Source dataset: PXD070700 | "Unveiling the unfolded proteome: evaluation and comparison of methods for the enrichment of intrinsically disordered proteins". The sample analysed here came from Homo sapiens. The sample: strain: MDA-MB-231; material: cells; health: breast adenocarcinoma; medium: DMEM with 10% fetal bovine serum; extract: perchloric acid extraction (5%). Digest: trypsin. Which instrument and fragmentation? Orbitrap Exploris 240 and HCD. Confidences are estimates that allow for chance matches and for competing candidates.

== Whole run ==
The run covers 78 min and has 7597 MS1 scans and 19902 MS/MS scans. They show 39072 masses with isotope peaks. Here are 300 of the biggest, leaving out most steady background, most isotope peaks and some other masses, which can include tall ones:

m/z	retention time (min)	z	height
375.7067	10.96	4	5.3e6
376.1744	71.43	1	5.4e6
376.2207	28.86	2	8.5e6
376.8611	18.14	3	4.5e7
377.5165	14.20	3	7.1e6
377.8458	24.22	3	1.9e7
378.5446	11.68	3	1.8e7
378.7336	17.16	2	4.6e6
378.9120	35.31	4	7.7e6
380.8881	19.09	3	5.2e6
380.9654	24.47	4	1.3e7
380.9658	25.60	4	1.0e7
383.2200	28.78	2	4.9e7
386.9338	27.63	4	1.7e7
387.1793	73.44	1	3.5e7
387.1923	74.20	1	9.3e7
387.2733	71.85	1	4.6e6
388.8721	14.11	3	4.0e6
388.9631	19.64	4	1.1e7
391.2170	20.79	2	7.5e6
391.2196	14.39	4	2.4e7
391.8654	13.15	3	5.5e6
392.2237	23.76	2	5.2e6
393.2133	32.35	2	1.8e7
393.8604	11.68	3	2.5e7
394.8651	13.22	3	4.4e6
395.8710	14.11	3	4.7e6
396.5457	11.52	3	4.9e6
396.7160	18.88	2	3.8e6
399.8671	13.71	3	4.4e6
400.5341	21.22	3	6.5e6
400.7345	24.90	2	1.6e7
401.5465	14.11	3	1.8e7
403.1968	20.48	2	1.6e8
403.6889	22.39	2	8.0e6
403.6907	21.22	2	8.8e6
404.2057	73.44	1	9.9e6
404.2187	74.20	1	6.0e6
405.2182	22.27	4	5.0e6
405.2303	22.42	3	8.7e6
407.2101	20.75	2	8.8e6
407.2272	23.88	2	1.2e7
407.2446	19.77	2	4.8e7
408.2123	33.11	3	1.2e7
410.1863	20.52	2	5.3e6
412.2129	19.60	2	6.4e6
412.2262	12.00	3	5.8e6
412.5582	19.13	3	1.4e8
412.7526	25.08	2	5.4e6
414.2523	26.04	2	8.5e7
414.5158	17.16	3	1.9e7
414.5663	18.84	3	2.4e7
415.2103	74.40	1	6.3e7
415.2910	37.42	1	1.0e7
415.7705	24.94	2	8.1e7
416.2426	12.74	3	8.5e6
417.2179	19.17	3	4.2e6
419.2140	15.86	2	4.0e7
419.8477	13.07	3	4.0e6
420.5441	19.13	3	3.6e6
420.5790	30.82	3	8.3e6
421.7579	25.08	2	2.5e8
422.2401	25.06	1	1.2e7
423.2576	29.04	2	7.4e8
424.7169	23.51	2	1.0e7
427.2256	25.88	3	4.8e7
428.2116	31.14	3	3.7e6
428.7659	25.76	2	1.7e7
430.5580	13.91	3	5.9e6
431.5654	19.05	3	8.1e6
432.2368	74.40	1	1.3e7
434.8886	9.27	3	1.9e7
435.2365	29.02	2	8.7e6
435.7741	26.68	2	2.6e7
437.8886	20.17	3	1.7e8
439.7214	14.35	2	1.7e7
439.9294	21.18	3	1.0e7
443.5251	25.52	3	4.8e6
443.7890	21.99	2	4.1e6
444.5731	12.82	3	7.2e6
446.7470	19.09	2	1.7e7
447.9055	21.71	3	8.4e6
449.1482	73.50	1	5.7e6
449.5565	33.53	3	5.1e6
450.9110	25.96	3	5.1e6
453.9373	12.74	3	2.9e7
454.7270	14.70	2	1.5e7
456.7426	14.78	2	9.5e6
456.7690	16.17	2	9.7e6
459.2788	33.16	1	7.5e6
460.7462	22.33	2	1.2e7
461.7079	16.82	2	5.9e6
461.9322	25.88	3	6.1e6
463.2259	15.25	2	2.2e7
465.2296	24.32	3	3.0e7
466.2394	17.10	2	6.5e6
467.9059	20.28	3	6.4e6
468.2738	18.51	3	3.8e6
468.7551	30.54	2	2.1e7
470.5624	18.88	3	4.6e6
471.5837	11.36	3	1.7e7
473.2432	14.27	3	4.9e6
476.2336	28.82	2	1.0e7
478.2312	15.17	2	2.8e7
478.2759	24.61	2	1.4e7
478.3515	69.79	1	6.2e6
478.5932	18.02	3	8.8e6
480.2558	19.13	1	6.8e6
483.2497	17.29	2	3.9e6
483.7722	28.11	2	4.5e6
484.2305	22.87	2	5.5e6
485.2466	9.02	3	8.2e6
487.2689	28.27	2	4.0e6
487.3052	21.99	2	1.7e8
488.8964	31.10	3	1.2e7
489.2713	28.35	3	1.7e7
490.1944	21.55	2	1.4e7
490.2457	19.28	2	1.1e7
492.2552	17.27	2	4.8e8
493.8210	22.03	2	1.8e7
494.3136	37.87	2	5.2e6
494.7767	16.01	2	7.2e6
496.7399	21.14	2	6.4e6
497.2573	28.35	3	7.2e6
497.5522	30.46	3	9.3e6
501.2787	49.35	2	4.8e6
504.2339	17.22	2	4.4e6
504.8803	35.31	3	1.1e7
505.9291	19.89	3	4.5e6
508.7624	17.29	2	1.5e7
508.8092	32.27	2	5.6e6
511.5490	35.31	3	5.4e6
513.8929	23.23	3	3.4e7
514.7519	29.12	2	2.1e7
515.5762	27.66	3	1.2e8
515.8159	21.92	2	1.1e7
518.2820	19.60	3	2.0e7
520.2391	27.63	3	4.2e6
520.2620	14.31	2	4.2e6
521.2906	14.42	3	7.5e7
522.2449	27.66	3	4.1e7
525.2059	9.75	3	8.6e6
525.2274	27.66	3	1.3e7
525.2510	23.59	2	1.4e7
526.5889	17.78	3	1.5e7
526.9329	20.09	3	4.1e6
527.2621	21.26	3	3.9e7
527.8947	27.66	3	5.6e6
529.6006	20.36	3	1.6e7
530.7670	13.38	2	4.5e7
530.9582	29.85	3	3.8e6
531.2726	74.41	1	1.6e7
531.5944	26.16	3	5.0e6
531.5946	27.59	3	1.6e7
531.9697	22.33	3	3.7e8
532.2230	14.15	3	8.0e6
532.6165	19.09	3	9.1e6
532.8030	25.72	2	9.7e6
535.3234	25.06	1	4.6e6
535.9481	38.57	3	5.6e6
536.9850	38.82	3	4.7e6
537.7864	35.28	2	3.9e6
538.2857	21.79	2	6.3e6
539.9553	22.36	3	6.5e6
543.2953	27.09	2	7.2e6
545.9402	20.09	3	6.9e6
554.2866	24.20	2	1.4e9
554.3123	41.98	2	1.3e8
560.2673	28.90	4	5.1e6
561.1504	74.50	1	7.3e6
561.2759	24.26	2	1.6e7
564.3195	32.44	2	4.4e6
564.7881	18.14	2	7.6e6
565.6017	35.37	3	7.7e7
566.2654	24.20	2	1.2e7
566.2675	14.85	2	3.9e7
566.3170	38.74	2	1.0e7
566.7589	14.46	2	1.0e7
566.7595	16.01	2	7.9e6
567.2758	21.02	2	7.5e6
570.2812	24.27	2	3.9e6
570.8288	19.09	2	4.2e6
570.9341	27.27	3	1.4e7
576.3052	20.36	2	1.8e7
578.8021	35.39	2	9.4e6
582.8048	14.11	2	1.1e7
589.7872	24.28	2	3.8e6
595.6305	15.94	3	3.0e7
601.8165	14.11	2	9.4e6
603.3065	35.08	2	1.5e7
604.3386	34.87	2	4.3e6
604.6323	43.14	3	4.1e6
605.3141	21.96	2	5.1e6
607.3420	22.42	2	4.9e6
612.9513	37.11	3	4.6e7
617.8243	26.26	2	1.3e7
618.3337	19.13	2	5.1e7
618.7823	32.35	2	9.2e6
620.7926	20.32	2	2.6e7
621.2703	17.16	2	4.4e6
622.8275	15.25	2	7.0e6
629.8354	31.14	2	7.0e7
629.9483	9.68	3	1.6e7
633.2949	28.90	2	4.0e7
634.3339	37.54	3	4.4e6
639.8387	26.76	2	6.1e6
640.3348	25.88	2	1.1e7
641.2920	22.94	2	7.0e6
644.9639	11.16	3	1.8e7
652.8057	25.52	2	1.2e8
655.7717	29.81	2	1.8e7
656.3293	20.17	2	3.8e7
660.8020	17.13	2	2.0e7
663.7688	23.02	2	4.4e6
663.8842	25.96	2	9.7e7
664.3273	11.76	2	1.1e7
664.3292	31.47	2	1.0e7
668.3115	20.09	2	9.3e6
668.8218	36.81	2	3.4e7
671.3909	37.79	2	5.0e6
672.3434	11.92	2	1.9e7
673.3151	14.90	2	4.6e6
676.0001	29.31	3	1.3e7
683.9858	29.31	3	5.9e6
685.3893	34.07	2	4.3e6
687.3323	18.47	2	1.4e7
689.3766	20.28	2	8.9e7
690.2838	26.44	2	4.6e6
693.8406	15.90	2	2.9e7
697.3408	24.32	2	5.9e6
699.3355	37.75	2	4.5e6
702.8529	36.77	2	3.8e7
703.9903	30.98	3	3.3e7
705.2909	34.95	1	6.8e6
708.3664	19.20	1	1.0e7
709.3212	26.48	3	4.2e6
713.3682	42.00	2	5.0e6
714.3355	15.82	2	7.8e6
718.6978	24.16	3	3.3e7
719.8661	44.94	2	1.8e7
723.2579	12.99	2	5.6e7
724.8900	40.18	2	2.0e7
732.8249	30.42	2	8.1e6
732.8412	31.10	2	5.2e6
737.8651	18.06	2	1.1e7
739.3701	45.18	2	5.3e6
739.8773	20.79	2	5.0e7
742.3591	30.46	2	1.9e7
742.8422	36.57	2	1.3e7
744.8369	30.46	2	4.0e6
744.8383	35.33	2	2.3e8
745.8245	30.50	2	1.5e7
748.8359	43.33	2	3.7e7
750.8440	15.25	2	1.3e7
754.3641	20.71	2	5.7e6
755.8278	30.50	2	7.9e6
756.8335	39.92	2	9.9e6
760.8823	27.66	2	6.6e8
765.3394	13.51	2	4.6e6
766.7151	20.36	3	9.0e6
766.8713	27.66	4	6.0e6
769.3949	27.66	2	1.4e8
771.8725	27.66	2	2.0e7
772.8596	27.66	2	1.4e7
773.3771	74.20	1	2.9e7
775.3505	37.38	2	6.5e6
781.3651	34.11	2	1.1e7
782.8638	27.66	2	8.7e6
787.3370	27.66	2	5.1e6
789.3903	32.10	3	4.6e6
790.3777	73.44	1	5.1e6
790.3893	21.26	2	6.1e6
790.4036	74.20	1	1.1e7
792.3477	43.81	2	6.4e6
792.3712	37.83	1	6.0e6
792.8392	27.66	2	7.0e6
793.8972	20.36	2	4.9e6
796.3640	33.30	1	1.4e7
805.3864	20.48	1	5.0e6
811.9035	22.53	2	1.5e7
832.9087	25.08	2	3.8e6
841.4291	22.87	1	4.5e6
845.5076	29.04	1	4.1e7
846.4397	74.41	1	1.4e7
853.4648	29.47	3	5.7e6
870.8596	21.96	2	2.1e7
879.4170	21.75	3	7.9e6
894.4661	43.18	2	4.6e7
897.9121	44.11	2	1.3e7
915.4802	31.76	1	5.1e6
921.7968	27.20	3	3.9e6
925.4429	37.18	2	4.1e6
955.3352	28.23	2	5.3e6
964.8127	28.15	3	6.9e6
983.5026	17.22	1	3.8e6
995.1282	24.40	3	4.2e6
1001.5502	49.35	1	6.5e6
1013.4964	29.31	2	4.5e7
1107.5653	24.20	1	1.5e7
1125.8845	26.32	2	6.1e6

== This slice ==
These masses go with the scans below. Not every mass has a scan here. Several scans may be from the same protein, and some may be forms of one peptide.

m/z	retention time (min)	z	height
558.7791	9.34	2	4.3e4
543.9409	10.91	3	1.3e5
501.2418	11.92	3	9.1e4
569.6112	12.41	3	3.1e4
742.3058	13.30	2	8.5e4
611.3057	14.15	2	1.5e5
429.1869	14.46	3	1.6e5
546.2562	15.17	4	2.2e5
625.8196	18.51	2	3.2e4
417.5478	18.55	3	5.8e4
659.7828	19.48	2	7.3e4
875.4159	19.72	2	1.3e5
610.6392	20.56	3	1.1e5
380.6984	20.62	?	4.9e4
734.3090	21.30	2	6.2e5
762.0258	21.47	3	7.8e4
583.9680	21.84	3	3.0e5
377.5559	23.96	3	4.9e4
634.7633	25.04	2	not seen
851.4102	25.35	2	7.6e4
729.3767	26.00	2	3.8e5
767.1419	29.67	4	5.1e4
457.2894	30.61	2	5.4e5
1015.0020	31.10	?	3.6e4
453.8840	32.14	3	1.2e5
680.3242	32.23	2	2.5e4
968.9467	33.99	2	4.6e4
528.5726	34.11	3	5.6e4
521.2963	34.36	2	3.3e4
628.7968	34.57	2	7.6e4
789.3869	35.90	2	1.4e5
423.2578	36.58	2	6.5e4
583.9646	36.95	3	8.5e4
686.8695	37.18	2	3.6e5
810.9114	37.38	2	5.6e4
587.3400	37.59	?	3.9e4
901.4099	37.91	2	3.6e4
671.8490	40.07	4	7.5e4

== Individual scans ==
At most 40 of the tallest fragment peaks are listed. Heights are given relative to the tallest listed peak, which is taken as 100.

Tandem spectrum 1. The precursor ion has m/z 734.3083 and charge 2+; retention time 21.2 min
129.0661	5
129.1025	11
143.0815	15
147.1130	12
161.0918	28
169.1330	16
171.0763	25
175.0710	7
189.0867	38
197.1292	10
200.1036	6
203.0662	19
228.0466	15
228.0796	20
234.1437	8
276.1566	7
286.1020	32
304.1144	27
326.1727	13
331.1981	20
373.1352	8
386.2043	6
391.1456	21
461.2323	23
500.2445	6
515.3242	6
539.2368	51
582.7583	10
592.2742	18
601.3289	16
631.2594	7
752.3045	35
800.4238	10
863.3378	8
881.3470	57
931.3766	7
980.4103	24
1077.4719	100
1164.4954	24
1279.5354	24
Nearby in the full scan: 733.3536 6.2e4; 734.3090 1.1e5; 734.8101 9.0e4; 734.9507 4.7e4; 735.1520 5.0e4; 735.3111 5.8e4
Proposed peptide: STDSPVEC[+57.0215]MGQEK - almost certain
Source protein: Tissue factor (F3, P13726)
Peak identities: 1077.4719 y9+; 881.3470 y7+; 539.2368 y9++; 189.0867 b2+; 752.3045 y6+; 286.1020 b3-H2O+; 161.0918 a2+; 304.1144 b3+; 171.0763 b2-H2O+; 980.4103 y8+; 1279.5354 y11+; 1164.4954 y10+; 461.2323 y4+; 391.1456 b4+; 203.0662 internal DS; 592.2742 y5+; 169.1330 internal PV-CO; 326.1727 internal PVE; 147.1130 y1+; 129.1025 y1-H2O+; 197.1292 internal PV; 582.7583 y10++; 373.1352 b4-H2O+; 863.3378 y7-H2O+; 276.1566 y2+; 631.2594 y11-H2O++; 175.0710 internal DS-CO; 386.2043 y3-H2O+

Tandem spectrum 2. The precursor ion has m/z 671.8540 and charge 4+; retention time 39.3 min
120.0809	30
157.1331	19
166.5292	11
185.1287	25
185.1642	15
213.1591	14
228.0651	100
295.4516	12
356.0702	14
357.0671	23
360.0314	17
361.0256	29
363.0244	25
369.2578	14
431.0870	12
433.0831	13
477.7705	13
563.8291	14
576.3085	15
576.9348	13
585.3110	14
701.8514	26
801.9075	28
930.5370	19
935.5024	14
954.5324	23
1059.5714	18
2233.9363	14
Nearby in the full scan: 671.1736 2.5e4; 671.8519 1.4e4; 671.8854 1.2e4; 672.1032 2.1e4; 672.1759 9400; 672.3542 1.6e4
Proposed peptide: VLRPPGGGSNFSLGFDEPTEQPVRK - highly likely
Source protein: Jupiter microtubule associated homolog 1 (JPT1, Q9UK76)
Peak identities: 120.0809 imm F; 801.9075 y14++; 701.8514 y12++; 954.5324 y8+; 185.1642 a2+; 369.2578 b3+; 213.1591 b2+; 935.5024 b10+; 585.3110 b12++; 477.7705 y8++

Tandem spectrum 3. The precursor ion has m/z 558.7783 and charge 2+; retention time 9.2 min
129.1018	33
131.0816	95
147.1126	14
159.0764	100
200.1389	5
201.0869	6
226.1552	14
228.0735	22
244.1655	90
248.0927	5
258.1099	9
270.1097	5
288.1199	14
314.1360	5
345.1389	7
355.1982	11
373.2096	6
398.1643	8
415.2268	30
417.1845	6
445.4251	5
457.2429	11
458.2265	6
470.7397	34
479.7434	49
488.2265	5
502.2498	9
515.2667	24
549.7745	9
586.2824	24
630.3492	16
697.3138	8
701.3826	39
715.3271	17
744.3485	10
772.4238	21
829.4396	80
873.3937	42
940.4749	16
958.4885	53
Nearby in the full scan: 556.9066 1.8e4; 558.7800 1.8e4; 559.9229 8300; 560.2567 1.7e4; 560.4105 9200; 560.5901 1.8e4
Proposed peptide: SAEGAAKEEPK - almost certain
Source protein: Non-histone chromosomal protein HMG-14 (HMGN1, P05114)
Peak identities: 159.0764 b2+; 131.0816 a2+; 244.1655 y2+; 829.4396 y8+; 958.4885 y9+; 479.7434 y9++; 873.3937 b9+; 701.3826 y6+; 470.7397 y9-H2O++; 129.1018 y1-H2O+; 415.2268 y8++; 515.2667 y10++; 772.4238 y7+; 630.3492 y5+; 940.4749 y9-H2O+; 226.1552 y2-H2O+; 147.1126 y1+; 288.1199 b3+; 355.1982 y3-H2O+; 744.3485 b8+; 502.2498 y4+; 258.1099 internal AEG; 549.7745 prec-H2O++; 398.1643 b5-H2O+; 345.1389 b4+; 458.2265 internal AKEE; 373.2096 y3+; 201.0869 internal AE; 200.1389 internal AK; 270.1097 b3-H2O+

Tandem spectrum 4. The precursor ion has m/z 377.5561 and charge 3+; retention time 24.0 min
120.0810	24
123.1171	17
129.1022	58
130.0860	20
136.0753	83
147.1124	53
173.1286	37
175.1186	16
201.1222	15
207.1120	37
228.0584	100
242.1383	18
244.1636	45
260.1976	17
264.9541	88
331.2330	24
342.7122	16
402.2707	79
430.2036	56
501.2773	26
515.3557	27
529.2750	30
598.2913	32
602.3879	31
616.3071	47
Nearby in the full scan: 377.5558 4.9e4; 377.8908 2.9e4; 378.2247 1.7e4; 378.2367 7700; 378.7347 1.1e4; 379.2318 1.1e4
Proposed peptide: ERSGVSLAALK - almost certain
Source protein: Histone H1.2 (H1-2, P16403) (or a close relative)
Peak identities: 402.2707 y4+; 129.1022 y1-H2O+; 430.2036 b4+; 147.1124 y1+; 616.3071 b6+; 173.1286 internal SL-CO; 598.2913 b6-H2O+; 602.3879 y6+; 529.2750 b5+; 515.3557 y5+; 501.2773 a5+; 331.2330 y3+; 130.0860 y1-NH3+; 260.1976 y2+; 342.7122 y7-NH3++; 201.1222 internal SL

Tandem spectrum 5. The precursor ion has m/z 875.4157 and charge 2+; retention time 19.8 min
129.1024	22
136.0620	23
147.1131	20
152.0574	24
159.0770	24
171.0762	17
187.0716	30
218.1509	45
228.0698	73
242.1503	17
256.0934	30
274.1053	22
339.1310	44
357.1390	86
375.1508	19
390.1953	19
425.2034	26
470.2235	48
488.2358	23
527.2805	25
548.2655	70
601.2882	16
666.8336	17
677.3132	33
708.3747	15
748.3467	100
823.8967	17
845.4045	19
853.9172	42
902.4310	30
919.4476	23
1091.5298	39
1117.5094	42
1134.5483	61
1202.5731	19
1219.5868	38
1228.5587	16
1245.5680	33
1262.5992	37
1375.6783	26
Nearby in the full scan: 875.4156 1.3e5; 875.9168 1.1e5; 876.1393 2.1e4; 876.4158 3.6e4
Proposed peptide: DASTLQSQK[+43.0058]AEGTGDAK - highly likely
Source protein: High mobility group nucleosome-binding domain-containing protein 4 (HMGN4, O00479)
Peak identities: 748.3467 y8+; 357.1390 b4-H2O+; 548.2655 y6+; 1134.5483 y11+; 470.2235 b5-H2O+; 218.1509 y2+; 1117.5094 y11-NH3+; 1262.5992 y12+; 677.3132 y7+; 1245.5680 y12-NH3+; 902.4310 y9-NH3+; 256.0934 b3-H2O+; 187.0716 b2+; 1375.6783 y13+; 159.0770 a2+; 488.2358 b5+; 919.4476 y9+; 129.1024 y1-H2O+; 274.1053 b3+; 147.1131 y1+; 375.1508 b4+; 390.1953 y4+; 1202.5731 b11+; 242.1503 internal LQ

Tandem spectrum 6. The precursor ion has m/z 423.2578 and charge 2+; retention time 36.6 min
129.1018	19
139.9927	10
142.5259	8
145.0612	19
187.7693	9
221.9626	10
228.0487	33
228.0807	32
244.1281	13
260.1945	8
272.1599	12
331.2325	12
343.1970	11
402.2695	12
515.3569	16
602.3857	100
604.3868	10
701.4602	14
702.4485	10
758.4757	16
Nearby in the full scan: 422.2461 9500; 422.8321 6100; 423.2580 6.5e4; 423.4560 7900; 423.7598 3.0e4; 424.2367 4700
Against scan 4, this peptide measures about 285.15 Da lighter. Recurring here: that scan's y2+, y3+, y4+, y5+ and y6+. Shifted by that mass: that scan's b4+ to 145.0612 (b2+ here), b5+ to 244.1281 (b3+ here).
Proposed peptide: SGVSLAALK - almost certain
Source protein: Histone H1.2 (H1-2, P16403) (or a close relative)
Peak identities: 602.3857 y6+; 145.0612 b2+; 129.1018 y1-H2O+; 758.4757 y8+; 515.3569 y5+; 701.4602 y7+; 244.1281 b3+; 402.2695 y4+; 331.2325 y3+; 272.1599 internal SLA; 343.1970 internal SLAA; 260.1945 y2+

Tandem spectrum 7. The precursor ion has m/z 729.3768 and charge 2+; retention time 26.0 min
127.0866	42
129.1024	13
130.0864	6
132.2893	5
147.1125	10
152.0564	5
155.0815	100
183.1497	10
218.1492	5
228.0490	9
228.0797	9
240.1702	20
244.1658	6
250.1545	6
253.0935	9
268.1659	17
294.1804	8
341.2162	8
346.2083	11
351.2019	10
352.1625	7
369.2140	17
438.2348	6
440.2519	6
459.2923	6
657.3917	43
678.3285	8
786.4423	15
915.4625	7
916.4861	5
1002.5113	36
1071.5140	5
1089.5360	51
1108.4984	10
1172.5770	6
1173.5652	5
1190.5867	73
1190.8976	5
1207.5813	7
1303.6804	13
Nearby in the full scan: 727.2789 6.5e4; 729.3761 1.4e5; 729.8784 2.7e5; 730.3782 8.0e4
Proposed peptide: GPITSSEEPTLQAK - almost certain
Source protein: LETM1 domain-containing protein LETM2, mitochondrial (LETM2, Q2VYF4)
Peak identities: 155.0815 b2+; 1190.5867 y11+; 1089.5360 y10+; 657.3917 y6+; 127.0866 a2+; 1002.5113 y9+; 240.1702 a3+; 369.2140 b4+; 268.1659 b3+; 786.4423 y7+; 1303.6804 y12+; 129.1024 y1-H2O+; 346.2083 y3+; 147.1125 y1+; 351.2019 b4-H2O+; 341.2162 a4+; 459.2923 y4+; 440.2519 internal PTLQ; 130.0864 y1-NH3+; 250.1545 b3-H2O+; 1172.5770 y11-H2O+; 438.2348 b5-H2O+; 218.1492 y2+; 1173.5652 y11-NH3+

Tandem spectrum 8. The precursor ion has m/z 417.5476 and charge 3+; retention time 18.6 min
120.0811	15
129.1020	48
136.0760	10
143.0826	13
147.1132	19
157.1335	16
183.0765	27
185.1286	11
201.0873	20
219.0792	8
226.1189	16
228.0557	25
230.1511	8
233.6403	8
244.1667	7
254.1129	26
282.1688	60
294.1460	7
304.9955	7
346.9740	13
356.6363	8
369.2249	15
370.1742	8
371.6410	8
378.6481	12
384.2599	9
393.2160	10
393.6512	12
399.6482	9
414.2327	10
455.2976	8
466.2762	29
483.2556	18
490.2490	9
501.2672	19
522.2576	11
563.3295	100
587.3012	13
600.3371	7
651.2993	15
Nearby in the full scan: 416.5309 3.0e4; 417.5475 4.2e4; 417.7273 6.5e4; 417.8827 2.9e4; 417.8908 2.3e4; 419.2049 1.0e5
Proposed peptide: KGDLSVEEVM[+15.9949]K - almost certain
Source protein: Uncharacterized protein KIAA1143 (KIAA1143, Q96AT1)
Peak identities: 129.1020 y1-H2O+; 501.2672 b5+; 147.1132 y1+; 483.2556 b5-H2O+; 651.2993 y5+; 587.3012 y5-CH4SO+; 522.2576 y4+; 393.2160 y3+; 414.2327 b4+; 230.1511 y2-CH4SO+; 600.3371 b6+; 294.1460 y2+

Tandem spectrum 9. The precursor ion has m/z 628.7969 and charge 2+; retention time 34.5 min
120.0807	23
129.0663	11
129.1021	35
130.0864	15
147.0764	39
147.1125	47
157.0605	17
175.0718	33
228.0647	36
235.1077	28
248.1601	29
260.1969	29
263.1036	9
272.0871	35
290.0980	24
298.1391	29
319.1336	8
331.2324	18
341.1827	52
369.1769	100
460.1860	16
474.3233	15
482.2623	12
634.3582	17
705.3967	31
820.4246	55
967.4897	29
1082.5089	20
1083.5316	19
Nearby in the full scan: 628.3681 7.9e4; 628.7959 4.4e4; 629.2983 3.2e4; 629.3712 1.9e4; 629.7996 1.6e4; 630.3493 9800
Proposed peptide: SSDFDAC[+57.0215]LITK - almost certain
Source protein: CD59 glycoprotein (CD59, P13987)
Peak identities: 820.4246 y7+; 147.1125 y1+; 147.0764 a2+; 272.0871 b3-H2O+; 129.1021 y1-H2O+; 175.0718 b2+; 705.3967 y6+; 248.1601 y2+; 967.4897 y8+; 235.1077 internal DF-CO; 290.0980 b3+; 120.0807 imm F; 1082.5089 y9+; 634.3582 y5+; 157.0605 b2-H2O+; 460.1860 internal DAC[+57.0215]L; 474.3233 y4+; 130.0864 y1-NH3+; 263.1036 internal DF

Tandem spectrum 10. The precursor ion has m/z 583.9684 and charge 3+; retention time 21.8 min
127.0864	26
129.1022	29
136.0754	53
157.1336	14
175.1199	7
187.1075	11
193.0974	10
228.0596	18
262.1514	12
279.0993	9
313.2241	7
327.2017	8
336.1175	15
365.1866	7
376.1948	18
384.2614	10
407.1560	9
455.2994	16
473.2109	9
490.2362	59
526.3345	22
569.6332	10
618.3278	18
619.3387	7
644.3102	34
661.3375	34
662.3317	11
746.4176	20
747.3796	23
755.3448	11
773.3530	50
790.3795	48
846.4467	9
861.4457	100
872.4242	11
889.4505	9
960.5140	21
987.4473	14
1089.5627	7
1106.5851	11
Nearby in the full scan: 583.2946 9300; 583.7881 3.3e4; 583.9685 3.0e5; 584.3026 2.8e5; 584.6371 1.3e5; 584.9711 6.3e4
Proposed peptide: KALAAAGYDVEK[+43.0058]NNSR - highly likely
Source protein: Histone H1.2 (H1-2, P16403) (or a close relative)
Peak identities: 861.4457 b9+; 490.2362 y4+; 136.0754 imm Y; 773.3530 y6-NH3+; 790.3795 y6+; 661.3375 y5+; 644.3102 y5-NH3+; 526.3345 b6+; 960.5140 b10+; 746.4176 b8+; 376.1948 y3+; 455.2994 b5+; 336.1175 internal GYD; 987.4473 y8-NH3+; 262.1514 y2+; 872.4242 y7-NH3+; 384.2614 b4+; 407.1560 internal AGYD; 889.4505 y7+; 473.2109 y4-NH3+; 279.0993 internal YD; 327.2017 internal ALAA; 313.2241 b3+; 1089.5627 b11+; 175.1199 y1+

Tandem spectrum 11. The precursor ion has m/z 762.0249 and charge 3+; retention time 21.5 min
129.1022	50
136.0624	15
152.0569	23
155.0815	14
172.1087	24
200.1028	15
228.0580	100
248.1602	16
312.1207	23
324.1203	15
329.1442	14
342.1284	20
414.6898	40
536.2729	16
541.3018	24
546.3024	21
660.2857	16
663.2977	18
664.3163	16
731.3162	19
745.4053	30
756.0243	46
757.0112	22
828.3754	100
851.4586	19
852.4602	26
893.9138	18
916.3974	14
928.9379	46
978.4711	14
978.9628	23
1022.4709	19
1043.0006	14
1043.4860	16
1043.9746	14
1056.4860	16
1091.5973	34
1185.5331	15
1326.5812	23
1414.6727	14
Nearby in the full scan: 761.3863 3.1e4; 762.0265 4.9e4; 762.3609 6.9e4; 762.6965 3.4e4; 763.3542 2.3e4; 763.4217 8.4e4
Proposed peptide: QAEVANQETKEDLPAEN[-17.0265]GETK - more likely than not
Source protein: Non-histone chromosomal protein HMG-14 (HMGN1, P05114), if the peptide is right
Peak identities: 828.3754 y8+; 129.1022 y1-H2O+; 928.9379 y17++; 756.0243 prec-H2O+++; 414.6898 y8++; 172.1087 a2+; 1326.5812 b12-NH3+; 312.1207 b3-NH3+; 731.3162 y7+; 663.2977 b12-H2O++; 1056.4860 y10+; 248.1602 y2+; 660.2857 y6+; 1185.5331 y11+; 200.1028 b2+; 978.4711 y18++; 1414.6727 y13+; 329.1442 b3+; 1043.0006 y19++

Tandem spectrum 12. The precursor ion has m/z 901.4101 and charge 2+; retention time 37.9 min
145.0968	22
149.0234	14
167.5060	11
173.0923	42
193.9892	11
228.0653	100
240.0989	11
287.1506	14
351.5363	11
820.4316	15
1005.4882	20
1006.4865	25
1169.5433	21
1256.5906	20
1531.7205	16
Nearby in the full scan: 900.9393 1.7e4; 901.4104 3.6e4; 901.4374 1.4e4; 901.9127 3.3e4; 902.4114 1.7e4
Proposed peptide: TAVNC[+57.0215]SSDFDAC[+57.0215]LITK - highly likely
Source protein: CD59 glycoprotein (CD59, P13987)
Peak identities: 173.0923 b2+; 145.0968 a2+; 1169.5433 y10+; 1256.5906 y11+; 820.4316 y7+

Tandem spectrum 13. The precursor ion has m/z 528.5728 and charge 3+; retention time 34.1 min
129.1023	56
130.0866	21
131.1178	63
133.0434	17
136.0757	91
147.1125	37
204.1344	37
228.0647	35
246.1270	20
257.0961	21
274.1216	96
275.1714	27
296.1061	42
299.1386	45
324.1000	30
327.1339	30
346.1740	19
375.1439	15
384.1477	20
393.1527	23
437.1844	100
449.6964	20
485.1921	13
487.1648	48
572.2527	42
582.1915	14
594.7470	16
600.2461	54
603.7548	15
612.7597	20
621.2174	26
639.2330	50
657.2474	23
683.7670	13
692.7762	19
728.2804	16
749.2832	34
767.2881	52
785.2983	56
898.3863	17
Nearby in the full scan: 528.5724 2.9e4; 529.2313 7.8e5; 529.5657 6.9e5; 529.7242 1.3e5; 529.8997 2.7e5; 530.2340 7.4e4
Proposed peptide: LC[+57.0215]YYIGATDDAATK plus a sodium ion in place of a proton (+21.982 Da), site not determined - about even
Source protein: Mesencephalic astrocyte-derived neurotrophic factor (MANF, P55145), if the peptide is right
Peak identities: 437.1844 b3+; 274.1216 b2+; 136.0757 imm Y; 129.1023 y1-H2O+; 600.2461 b4+; 487.1648 internal C[+57.0215]YY; 572.2527 a4+; 147.1125 y1+; 130.0866 y1-NH3+; 246.1270 a2+; 133.0434 imm C(cam)

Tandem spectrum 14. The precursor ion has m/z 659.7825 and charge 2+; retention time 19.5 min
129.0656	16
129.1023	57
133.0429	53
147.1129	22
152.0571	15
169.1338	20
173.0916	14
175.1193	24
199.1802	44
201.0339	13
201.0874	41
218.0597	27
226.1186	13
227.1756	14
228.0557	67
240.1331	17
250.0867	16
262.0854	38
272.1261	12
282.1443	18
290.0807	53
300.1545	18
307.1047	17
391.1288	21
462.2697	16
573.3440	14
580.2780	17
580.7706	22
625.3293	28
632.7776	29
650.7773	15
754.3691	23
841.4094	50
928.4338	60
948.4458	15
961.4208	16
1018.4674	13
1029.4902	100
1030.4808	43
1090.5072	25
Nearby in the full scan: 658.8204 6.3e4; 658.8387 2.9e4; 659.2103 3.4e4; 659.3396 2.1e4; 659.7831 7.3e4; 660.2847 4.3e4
Proposed peptide: C[+57.0215]ETSSEYSSLR - almost certain
Source protein: Pro-neuregulin-1, membrane-bound isoform (NRG1, Q02297)
Peak identities: 1029.4902 y9+; 928.4338 y8+; 133.0429 a1+; 290.0807 b2+; 841.4094 y7+; 262.0854 a2+; 625.3293 y5+; 175.1193 y1+; 754.3691 y6+; 391.1288 b3+; 462.2697 y4+; 650.7773 prec-H2O++

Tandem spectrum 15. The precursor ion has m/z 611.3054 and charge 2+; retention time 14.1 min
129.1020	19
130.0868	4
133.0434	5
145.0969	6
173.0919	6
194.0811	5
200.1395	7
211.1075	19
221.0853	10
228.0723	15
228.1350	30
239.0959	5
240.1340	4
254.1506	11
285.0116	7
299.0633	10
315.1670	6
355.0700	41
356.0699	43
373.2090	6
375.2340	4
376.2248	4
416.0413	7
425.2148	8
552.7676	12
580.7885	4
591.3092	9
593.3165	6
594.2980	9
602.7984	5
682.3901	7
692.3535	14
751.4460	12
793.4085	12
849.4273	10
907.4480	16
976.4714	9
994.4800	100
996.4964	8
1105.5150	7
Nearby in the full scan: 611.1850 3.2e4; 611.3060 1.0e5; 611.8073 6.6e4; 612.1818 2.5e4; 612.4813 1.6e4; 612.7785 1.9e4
Proposed peptide: VQSNTTSELSR - almost certain
Source protein: Isoform 3 of E3 ubiquitin-protein ligase TRIP12 (TRIP12, Q14669-3)
Peak identities: 994.4800 y9+; 228.1350 b2+; 211.1075 b2-NH3+; 907.4480 y8+; 692.3535 y6+; 552.7676 y10-H2O++; 793.4085 y7+; 591.3092 y5+; 976.4714 y9-H2O+; 1105.5150 y10-NH3+; 200.1395 a2+; 315.1670 b3+; 602.7984 prec-NH3++; 375.2340 y3+

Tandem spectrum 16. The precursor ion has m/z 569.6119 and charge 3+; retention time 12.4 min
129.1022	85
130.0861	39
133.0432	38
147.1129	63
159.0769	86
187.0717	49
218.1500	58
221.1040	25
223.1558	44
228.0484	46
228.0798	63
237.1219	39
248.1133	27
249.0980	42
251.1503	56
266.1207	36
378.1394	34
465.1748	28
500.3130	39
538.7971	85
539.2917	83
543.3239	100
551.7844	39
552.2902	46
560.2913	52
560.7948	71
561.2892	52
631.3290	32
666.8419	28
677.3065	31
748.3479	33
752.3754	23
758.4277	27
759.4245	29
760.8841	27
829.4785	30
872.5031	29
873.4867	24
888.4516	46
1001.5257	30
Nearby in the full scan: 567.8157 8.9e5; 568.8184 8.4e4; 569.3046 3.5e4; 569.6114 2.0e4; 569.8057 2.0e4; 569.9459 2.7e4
Relative to scan 5, this peptide measures about 43.00 Da lighter. Shared peaks include scan 5's b2+, y1+, y2+, y7+ and y8+.
Proposed peptide: DASTLQSQKAEGTGDAK - highly likely
Source protein: High mobility group nucleosome-binding domain-containing protein 4 (HMGN4, O00479)
Peak identities: 159.0769 a2+; 129.1022 y1-H2O+; 147.1129 y1+; 218.1500 y2+; 187.0717 b2+; 237.1219 y5-H2O++; 130.0861 y1-NH3+; 748.3479 y8+; 677.3065 y7+; 666.8419 y13++; 760.8841 y15++; 752.3754 y15-NH3++

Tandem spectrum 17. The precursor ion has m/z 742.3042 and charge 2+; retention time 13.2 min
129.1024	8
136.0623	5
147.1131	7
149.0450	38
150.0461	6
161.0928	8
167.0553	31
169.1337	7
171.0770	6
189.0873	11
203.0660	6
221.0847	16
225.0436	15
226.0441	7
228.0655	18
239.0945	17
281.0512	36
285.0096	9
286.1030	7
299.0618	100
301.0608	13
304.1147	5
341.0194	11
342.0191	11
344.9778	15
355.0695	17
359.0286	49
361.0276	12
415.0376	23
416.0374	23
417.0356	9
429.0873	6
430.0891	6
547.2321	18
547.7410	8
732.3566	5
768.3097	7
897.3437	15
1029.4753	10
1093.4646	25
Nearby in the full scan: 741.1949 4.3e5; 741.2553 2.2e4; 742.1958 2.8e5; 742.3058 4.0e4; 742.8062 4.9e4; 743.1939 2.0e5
Relative to scan 1, this peptide measures about 15.99 Da heavier. The peaks in common include scan 1's b2+, b3+ and y1+. Moved by the same mass, divided by the ion's charge: that scan's y6+ to 768.3097, y7+ to 897.3437, y9+ to 1093.4646, y9++ to 547.2321.
Proposed peptide: STDSPVEC[+57.0215]M[+15.9949]GQEK - almost certain
Source protein: Tissue factor (F3, P13726)
Peak identities: 1093.4646 y9+; 547.2321 y9++; 897.3437 y7+; 189.0873 b2+; 1029.4753 y9-CH4SO+; 161.0928 a2+; 129.1024 y1-H2O+; 286.1030 b3-H2O+; 147.1131 y1+; 768.3097 y6+; 171.0770 b2-H2O+; 304.1147 b3+

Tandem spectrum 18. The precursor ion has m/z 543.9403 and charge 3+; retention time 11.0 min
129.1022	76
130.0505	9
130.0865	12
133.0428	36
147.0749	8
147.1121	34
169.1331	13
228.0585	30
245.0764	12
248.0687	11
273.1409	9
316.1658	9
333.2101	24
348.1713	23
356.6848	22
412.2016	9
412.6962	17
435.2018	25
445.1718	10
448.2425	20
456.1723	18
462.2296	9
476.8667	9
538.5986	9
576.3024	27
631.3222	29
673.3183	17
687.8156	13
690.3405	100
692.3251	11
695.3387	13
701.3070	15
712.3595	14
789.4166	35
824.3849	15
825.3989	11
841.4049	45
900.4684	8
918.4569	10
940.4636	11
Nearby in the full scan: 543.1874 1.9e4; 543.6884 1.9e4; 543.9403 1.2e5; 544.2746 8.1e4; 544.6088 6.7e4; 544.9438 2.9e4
Proposed peptide: KKPNEDEVNQDSVK - almost certain
Source protein: Uncharacterized protein KIAA1143 (KIAA1143, Q96AT1)
Peak identities: 690.3405 y6+; 129.1022 b2++; 841.4049 b7+; 789.4166 y7+; 147.1121 y1+; 576.3024 y5+; 333.2101 y3+; 348.1713 b6-NH3++; 356.6848 b6++; 448.2425 y4+; 456.1723 internal PNED; 412.6962 b7-NH3++; 673.3183 y6-NH3+; 824.3849 b7-NH3+; 712.3595 b6+; 695.3387 b6-NH3+; 130.0865 y1-NH3+; 245.0764 internal ED; 940.4636 b8+; 918.4569 y8+; 412.2016 b7-H2O++; 462.2296 b8-NH3++

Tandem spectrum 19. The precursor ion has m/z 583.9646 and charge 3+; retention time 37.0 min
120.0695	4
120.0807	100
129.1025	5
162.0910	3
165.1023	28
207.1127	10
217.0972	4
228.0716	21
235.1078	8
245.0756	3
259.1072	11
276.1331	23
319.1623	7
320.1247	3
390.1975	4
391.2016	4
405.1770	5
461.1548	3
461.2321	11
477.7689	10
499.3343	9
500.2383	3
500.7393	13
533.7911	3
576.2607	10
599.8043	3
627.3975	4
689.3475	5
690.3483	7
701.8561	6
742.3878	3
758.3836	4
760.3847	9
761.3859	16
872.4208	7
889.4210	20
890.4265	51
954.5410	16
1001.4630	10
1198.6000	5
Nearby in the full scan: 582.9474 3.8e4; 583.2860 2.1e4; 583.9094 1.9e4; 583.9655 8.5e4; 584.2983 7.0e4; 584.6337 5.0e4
Compared with scan 2, this peptide measures about 934.51 Da lighter. The peaks in common include that scan's y8+, y8++ and y12++.
Proposed peptide: FSLGFDEPTEQPVRK - highly likely
Source protein: Jupiter microtubule associated homolog 1 (JPT1, Q9UK76)
Peak identities: 120.0807 imm F; 954.5410 y8+; 477.7689 y8++; 207.1127 a2+; 499.3343 y4+; 235.1078 b2+; 701.8561 y12++; 1198.6000 y10+; 129.1025 y1-H2O+; 627.3975 y5+; 758.3836 y13++; 217.0972 b2-H2O+; 320.1247 internal GFD; 599.8043 y10++

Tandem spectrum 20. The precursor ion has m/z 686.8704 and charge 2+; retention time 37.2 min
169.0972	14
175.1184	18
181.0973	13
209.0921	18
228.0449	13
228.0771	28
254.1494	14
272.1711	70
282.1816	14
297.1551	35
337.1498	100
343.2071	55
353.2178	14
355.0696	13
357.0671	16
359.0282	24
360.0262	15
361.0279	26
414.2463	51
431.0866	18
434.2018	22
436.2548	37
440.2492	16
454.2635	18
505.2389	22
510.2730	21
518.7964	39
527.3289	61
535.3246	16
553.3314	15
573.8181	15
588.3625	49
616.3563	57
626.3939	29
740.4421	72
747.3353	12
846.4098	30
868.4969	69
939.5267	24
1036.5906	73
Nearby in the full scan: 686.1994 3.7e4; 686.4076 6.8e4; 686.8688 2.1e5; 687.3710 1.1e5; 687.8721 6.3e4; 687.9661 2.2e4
Proposed peptide: [-17.0265]-QPQPAQNVLAAPR - almost certain
Source protein: DNA-directed RNA polymerase II subunit GRINL1A, isoforms 4/5 (POLR2M, Q6EEV4)
Peak identities: 337.1498 b3+; 1036.5906 y10+; 740.4421 y7+; 272.1711 y2+; 868.4969 y8+; 527.3289 y5+; 343.2071 y3+; 414.2463 y4+; 518.7964 y10++; 297.1551 internal QPA; 846.4098 b8+; 626.3939 y6+; 939.5267 y9+; 434.2018 b4+; 505.2389 b5+; 209.0921 b2+; 175.1184 y1+; 169.0972 internal PA; 353.2178 internal LAAP; 181.0973 a2+; 747.3353 b7+

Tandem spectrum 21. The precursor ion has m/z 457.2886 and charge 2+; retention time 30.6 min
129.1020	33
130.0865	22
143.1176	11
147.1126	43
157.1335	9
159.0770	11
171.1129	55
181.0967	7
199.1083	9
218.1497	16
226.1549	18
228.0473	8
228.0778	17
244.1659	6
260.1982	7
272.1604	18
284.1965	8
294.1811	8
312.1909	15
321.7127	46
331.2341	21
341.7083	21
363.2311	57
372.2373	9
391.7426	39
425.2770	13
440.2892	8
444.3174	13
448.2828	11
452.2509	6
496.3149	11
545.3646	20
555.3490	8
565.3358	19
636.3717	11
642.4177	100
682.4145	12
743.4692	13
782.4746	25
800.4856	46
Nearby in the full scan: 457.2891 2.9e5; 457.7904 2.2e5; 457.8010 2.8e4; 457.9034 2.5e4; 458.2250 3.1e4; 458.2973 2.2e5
Proposed peptide: LGTPTLLAK - almost certain
Source protein: CUB domain-containing protein 1 (CDCP1, Q9H5V8)
Peak identities: 642.4177 y6+; 363.2311 y7-H2O++; 171.1129 b2+; 321.7127 y6++; 800.4856 y8+; 147.1126 y1+; 391.7426 y8-H2O++; 129.1020 y1-H2O+; 782.4746 y8-H2O+; 130.0865 y1-NH3+; 331.2341 y3+; 545.3646 y5+; 565.3358 b6-H2O+; 272.1604 b3+; 218.1497 y2+; 312.1909 internal PTL; 425.2770 internal PTLL; 444.3174 y4+; 743.4692 y7+; 448.2828 prec-H2O++; 159.0770 internal GT; 496.3149 internal PTLLA; 143.1176 a2+; 199.1083 internal TP; 372.2373 y7++; 294.1811 internal PTL-H2O; 181.0967 internal TP-H2O; 452.2509 b5-H2O+; 244.1659 a3+

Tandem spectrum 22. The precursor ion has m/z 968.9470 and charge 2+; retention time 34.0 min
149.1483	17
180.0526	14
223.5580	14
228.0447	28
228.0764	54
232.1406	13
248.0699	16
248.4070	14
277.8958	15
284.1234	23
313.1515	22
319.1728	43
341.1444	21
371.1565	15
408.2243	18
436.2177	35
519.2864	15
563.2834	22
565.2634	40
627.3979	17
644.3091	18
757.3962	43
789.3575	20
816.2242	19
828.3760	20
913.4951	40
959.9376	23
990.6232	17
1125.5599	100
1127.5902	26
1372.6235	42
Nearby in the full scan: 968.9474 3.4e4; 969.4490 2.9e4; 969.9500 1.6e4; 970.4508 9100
Proposed peptide: [-17.0265]-QIGPGESC[+57.0215]PDGVTHSISGR - almost certain
Source protein: CUB domain-containing protein 1 (CDCP1, Q9H5V8)
Peak identities: 1125.5599 y11+; 757.3962 y7+; 319.1728 y3+; 1372.6235 y13+; 913.4951 y9+; 565.2634 b6+; 436.2177 b5+; 284.1234 internal PGE; 959.9376 prec-H2O++; 563.2834 y11++; 341.1444 internal GPGE; 828.3760 y16++; 408.2243 a5+; 248.0699 internal SC[+57.0215]; 371.1565 internal PGES; 519.2864 y5+; 232.1406 y2+

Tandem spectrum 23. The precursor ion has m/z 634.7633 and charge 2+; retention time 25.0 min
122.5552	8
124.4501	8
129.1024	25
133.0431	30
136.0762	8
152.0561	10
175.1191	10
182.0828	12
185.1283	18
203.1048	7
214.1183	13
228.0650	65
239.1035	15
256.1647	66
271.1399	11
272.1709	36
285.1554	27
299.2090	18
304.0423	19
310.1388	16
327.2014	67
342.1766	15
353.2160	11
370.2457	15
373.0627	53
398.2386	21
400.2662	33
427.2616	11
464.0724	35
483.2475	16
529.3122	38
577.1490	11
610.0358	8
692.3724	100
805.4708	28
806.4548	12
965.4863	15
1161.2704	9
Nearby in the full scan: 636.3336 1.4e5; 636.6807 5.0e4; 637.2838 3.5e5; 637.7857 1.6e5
Proposed peptide: C[+39.9949]C[+57.0215]C[+57.0215]IYEKPR - highly likely
Source protein: E3 ubiquitin-protein ligase PPP1R11 (PPP1R11, O60927)
Peak identities: 692.3724 y5+; 529.3122 y4+; 272.1709 y2+; 464.0724 b3+; 400.2662 y3+; 133.0431 imm C(cam); 304.0423 b2+; 483.2475 y7++; 965.4863 y7+; 175.1191 y1+; 136.0762 imm Y

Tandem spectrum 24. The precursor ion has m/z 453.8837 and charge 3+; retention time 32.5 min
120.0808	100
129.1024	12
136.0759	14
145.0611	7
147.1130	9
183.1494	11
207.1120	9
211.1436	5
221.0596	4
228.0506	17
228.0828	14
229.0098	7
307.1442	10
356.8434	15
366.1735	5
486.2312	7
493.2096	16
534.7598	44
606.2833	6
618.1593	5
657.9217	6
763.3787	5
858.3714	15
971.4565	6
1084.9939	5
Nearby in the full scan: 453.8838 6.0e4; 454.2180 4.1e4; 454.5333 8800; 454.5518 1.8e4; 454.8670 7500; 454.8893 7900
Proposed peptide: GSFPLDHLGEC[+57.0215]K - almost certain
Source protein: Cytochrome c oxidase assembly protein COX19 (COX19, Q49B96)
Peak identities: 120.0808 imm F; 534.7598 y9++; 493.2096 y4+; 356.8434 y9+++; 858.3714 y7+; 129.1024 y1-H2O+; 183.1494 internal PL-CO; 307.1442 y2+; 147.1130 y1+; 486.2312 y8++; 145.0611 b2+; 606.2833 y5+; 971.4565 y8+; 211.1436 internal PL; 366.1735 internal LDH

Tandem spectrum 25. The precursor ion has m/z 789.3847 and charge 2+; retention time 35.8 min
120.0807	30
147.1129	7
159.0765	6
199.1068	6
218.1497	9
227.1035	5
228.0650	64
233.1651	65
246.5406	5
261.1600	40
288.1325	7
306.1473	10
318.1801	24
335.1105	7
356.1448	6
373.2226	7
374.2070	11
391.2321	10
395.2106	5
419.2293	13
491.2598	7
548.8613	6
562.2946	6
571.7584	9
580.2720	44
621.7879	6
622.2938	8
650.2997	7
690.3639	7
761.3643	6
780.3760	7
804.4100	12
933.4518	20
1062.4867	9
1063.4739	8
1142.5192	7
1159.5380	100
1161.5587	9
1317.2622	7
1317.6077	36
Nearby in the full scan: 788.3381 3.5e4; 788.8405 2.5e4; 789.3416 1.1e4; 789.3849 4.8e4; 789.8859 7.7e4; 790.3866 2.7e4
Proposed peptide: IFGTPEENQASWAK - almost certain
Source protein: Jupiter microtubule associated homolog 1 (JPT1, Q9UK76)
Peak identities: 1159.5380 y10+; 233.1651 a2+; 580.2720 y10++; 261.1600 b2+; 1317.6077 y12+; 120.0807 imm F; 318.1801 b3+; 933.4518 y8+; 419.2293 b4+; 306.1473 internal FGT; 391.2321 a4+; 571.7584 y10-NH3++; 1062.4867 y9+; 218.1497 y2+; 622.2938 y11-H2O++ 13C; 780.3760 prec-H2O++; 650.2997 y12-H2O++; 288.1325 internal FGT-H2O; 690.3639 y6+; 147.1129 y1+; 491.2598 y4+; 1142.5192 y10-NH3+; 621.7879 y11-H2O++; 562.2946 y5+; 159.0765 internal GT; 199.1068 internal TP; 356.1448 internal PEE; 227.1035 internal PE

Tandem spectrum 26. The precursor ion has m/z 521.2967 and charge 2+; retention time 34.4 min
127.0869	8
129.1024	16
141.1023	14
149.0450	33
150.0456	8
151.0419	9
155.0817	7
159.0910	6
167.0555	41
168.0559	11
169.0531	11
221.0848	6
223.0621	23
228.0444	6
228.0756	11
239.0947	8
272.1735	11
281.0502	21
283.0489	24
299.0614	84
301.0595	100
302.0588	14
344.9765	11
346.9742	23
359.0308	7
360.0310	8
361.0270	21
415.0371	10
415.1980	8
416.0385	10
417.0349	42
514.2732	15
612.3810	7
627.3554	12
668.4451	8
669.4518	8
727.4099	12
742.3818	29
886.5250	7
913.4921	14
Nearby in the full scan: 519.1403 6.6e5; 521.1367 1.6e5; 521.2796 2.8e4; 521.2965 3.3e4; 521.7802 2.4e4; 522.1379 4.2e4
Proposed peptide: KWDNLLPR - highly likely
Source protein: Isoform 2 of High mobility group protein HMGI-C (HMGA2, P52926-2)
Peak identities: 913.4921 y7+; 727.4099 y6+; 272.1735 y2+; 612.3810 y5+; 159.0910 imm W
Apparently also in the isolation window: LWDIGGQPR, 2+, precursor 521.28. Ions: 415.1980 b3+; 514.2732 y5+; 627.3554 y6+; 742.3818 y7+

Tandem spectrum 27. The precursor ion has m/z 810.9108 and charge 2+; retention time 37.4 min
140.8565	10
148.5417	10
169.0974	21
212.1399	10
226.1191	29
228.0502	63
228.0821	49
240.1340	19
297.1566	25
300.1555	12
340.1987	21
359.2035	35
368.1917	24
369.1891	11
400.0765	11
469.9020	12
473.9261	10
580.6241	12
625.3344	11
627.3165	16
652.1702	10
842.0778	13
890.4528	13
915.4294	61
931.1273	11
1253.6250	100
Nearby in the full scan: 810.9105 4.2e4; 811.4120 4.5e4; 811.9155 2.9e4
Proposed peptide: GAPAAPGALPALC[+57.0215]DPSR - highly likely
Source protein: Lysosomal dipeptide transporter MFSD1 (MFSD1, Q9H3U5)
Peak identities: 1253.6250 y12+; 915.4294 y8+; 359.2035 y3+; 226.1191 b3+; 297.1566 b4+; 368.1917 b5+; 340.1987 a5+; 169.0974 internal AP; 240.1340 internal APA; 627.3165 y12++

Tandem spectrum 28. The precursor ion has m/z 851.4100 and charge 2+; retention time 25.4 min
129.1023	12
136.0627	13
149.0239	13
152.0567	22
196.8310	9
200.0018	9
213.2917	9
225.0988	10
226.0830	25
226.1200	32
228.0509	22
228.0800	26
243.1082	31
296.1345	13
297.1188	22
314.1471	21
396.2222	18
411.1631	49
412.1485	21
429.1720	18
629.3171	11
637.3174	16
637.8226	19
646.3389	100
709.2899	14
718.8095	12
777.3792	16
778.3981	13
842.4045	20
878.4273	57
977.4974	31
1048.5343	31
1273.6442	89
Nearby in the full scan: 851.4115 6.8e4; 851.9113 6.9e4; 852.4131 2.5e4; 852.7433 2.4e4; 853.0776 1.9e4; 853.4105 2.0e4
Proposed peptide: QNADPQAVTMPATETK - almost certain
Source protein: Melanoma-associated antigen D2 (MAGED2, Q9UNF1)
Peak identities: 646.3389 y6+; 1273.6442 y12+; 878.4273 y8+; 411.1631 b4-H2O+; 226.1200 internal PQ; 977.4974 y9+; 243.1082 b2+; 1048.5343 y10+; 226.0830 b2-NH3+; 297.1188 b3-NH3+; 412.1485 b4-NH3+; 314.1471 b3+; 842.4045 prec-H2O++; 396.2222 internal PQAV; 429.1720 b4+; 777.3792 y7+; 296.1345 b3-H2O+; 129.1023 y1-H2O+; 629.3171 y6-NH3+; 225.0988 b2-H2O+

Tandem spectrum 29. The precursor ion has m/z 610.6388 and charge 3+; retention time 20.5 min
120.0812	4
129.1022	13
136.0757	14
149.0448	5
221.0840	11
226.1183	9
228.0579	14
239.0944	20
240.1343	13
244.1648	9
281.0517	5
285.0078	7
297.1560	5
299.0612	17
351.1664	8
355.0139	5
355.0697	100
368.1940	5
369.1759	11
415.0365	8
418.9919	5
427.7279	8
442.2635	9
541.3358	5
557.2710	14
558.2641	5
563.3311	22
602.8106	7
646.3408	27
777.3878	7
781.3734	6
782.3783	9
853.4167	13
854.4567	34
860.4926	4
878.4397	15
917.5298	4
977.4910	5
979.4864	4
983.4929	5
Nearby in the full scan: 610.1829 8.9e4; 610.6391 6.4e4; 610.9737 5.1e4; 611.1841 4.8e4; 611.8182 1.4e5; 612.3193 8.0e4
Compared with scan 28, this peptide measures about 128.09 Da heavier. Recurring here: scan 28's y6+, y7+, y8+ and y9+. Moved by the same mass: scan 28's b4+ to 557.2710 (b5+ here).
Proposed peptide: KQNADPQAVTMPATETK - highly likely
Source protein: Melanoma-associated antigen D2 (MAGED2, Q9UNF1)
Peak identities: 646.3408 y6+; 878.4397 y8+; 557.2710 b5+; 853.4167 b8+; 240.1343 b2-NH3+; 129.1022 y1-H2O+; 782.3783 b7+; 777.3878 y7+; 977.4910 y9+; 297.1560 internal PQA

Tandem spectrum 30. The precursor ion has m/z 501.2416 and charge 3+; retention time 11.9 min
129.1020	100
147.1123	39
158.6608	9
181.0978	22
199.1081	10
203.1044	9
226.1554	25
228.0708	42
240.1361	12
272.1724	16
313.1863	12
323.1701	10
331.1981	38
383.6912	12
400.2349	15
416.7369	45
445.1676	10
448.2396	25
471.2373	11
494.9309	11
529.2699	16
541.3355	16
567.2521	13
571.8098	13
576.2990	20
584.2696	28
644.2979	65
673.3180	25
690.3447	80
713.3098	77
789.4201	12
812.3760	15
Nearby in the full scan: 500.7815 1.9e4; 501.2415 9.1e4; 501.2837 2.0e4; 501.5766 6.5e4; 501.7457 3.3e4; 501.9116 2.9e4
Relative to scan 18, this peptide measures about 128.10 Da lighter. Recurring here: that scan's y1+, y4+, y5+, y6+ and y7+. Shifted by that mass: scan 18's b6+ to 584.2696 (b5+ here), b7+ to 713.3098 (b6+ here), b8+ to 812.3760 (b7+ here).
Proposed peptide: KPNEDEVNQDSVK - almost certain
Source protein: Uncharacterized protein KIAA1143 (KIAA1143, Q96AT1)
Peak identities: 129.1020 y1-H2O+; 690.3447 y6+; 713.3098 b6+; 147.1123 y1+; 584.2696 b5+; 226.1554 b2+; 673.3180 y6-NH3+; 448.2396 y4+; 576.2990 y5+; 812.3760 b7+; 567.2521 b5-NH3+; 789.4201 y7+; 323.1701 b3-NH3+; 445.1676 internal NQDS

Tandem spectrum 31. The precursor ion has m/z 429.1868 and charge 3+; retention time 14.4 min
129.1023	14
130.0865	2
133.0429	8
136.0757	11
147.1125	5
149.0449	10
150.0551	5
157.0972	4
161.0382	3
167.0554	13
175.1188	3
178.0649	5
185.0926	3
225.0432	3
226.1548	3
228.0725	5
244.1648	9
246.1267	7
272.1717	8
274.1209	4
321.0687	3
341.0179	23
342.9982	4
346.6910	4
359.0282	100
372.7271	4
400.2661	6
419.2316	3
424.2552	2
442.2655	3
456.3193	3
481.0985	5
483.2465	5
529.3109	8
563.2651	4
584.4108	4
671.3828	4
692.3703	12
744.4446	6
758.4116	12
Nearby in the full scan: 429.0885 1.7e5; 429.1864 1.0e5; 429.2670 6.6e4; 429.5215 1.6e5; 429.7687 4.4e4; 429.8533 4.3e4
Compared with scan 23, this peptide measures about 17.03 Da heavier. The peaks in common include scan 23's y1+, y2+, y3+, y4+, y5+ and y7++. Shifted by that mass: that scan's b2+ to 321.0687, b3+ to 481.0985.
Proposed peptide: C[+57.0215]C[+57.0215]C[+57.0215]IYEKPR - almost certain
Source protein: E3 ubiquitin-protein ligase PPP1R11 (PPP1R11, O60927)
Peak identities: 692.3703 y5+; 136.0757 imm Y; 529.3109 y4+; 133.0429 a1+; 272.1717 y2+; 400.2661 y3+; 483.2465 y7++; 481.0985 b3+; 346.6910 y5++; 563.2651 y8++; 321.0687 b2+; 175.1188 y1+

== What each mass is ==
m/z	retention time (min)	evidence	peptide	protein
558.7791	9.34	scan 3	SAEGAAKEEPK	HMGN1
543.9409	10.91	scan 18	KKPNEDEVNQDSVK	KIAA1143
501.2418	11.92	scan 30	KPNEDEVNQDSVK	KIAA1143
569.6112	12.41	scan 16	DASTLQSQKAEGTGDAK	HMGN4
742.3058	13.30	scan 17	STDSPVEC[+57.0215]M[+15.9949]GQEK	F3
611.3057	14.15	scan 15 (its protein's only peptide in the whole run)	VQSNTTSELSR	TRIP12 (rests on one peptide)
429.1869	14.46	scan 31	C[+57.0215]C[+57.0215]C[+57.0215]IYEKPR	PPP1R11
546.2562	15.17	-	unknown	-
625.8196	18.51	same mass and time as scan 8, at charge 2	KGDLSVEEVM[+15.9949]K	KIAA1143
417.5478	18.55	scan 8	KGDLSVEEVM[+15.9949]K	KIAA1143
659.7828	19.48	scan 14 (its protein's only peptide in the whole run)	C[+57.0215]ETSSEYSSLR	NRG1 (rests on one peptide)
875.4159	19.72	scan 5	DASTLQSQK[+43.0058]AEGTGDAK	HMGN4
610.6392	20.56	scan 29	KQNADPQAVTMPATETK	MAGED2
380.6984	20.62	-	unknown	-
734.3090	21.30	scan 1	STDSPVEC[+57.0215]MGQEK	F3
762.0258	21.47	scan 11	QAEVANQETKEDLPAEN[-17.0265]GETK (uncertain)	HMGN1, if the peptide is right
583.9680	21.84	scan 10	KALAAAGYDVEK[+43.0058]NNSR	H1-2 (or a close relative)
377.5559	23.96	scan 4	ERSGVSLAALK	H1-2 (or a close relative)
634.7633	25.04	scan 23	C[+39.9949]C[+57.0215]C[+57.0215]IYEKPR	PPP1R11
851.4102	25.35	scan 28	QNADPQAVTMPATETK	MAGED2
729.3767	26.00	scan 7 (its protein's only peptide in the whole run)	GPITSSEEPTLQAK	LETM2 (rests on one peptide)
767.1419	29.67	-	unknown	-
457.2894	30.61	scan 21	LGTPTLLAK	CDCP1
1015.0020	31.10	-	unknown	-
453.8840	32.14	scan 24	GSFPLDHLGEC[+57.0215]K	COX19
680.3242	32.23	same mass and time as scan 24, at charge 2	GSFPLDHLGEC[+57.0215]K	COX19
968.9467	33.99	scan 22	[-17.0265]-QIGPGESC[+57.0215]PDGVTHSISGR	CDCP1
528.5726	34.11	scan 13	LC[+57.0215]YYIGATDDAATK + a sodium ion in place of a proton (+21.982 Da) (site open) (only a guess)	MANF, if the peptide is right
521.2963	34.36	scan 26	KWDNLLPR	HMGA2
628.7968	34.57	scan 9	SSDFDAC[+57.0215]LITK	CD59
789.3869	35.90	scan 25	IFGTPEENQASWAK	JPT1
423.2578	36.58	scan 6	SGVSLAALK	H1-2 (or a close relative)
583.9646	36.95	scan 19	FSLGFDEPTEQPVRK	JPT1
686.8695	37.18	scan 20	[-17.0265]-QPQPAQNVLAAPR	POLR2M
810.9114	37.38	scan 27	GAPAAPGALPALC[+57.0215]DPSR	MFSD1
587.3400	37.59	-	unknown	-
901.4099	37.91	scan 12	TAVNC[+57.0215]SSDFDAC[+57.0215]LITK	CD59
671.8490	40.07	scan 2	VLRPPGGGSNFSLGFDEPTEQPVRK	JPT1

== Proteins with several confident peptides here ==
- Scans 2, 19 and 25: 3 peptides of Jupiter microtubule associated homolog 1 (JPT1, Q9UK76). These scans cover residues 20-44 and 51-64 of its 154 residues.
- Scans 4, 6 and 10: 3 peptides of Histone H1.2 (H1-2, P16403). These scans cover residues 53-79 of its 213 residues. Each could also come from a close relative.
- Scans 8, 18 and 30: 3 peptides of Uncharacterized protein KIAA1143 (KIAA1143, Q96AT1). These scans cover residues 64-74 and 119-132 of its 154 residues.
- Scans 9 and 12: 2 peptides of CD59 glycoprotein (CD59, P13987). These scans cover residues 40-55 of its 128 residues.
- Scans 21 and 22: 2 peptides of CUB domain-containing protein 1 (CDCP1, Q9H5V8). These scans cover residues 46-54 and 148-166 of its 836 residues.
- Scans 28 and 29: 2 peptides of Melanoma-associated antigen D2 (MAGED2, Q9UNF1). These scans cover residues 108-124 of its 606 residues.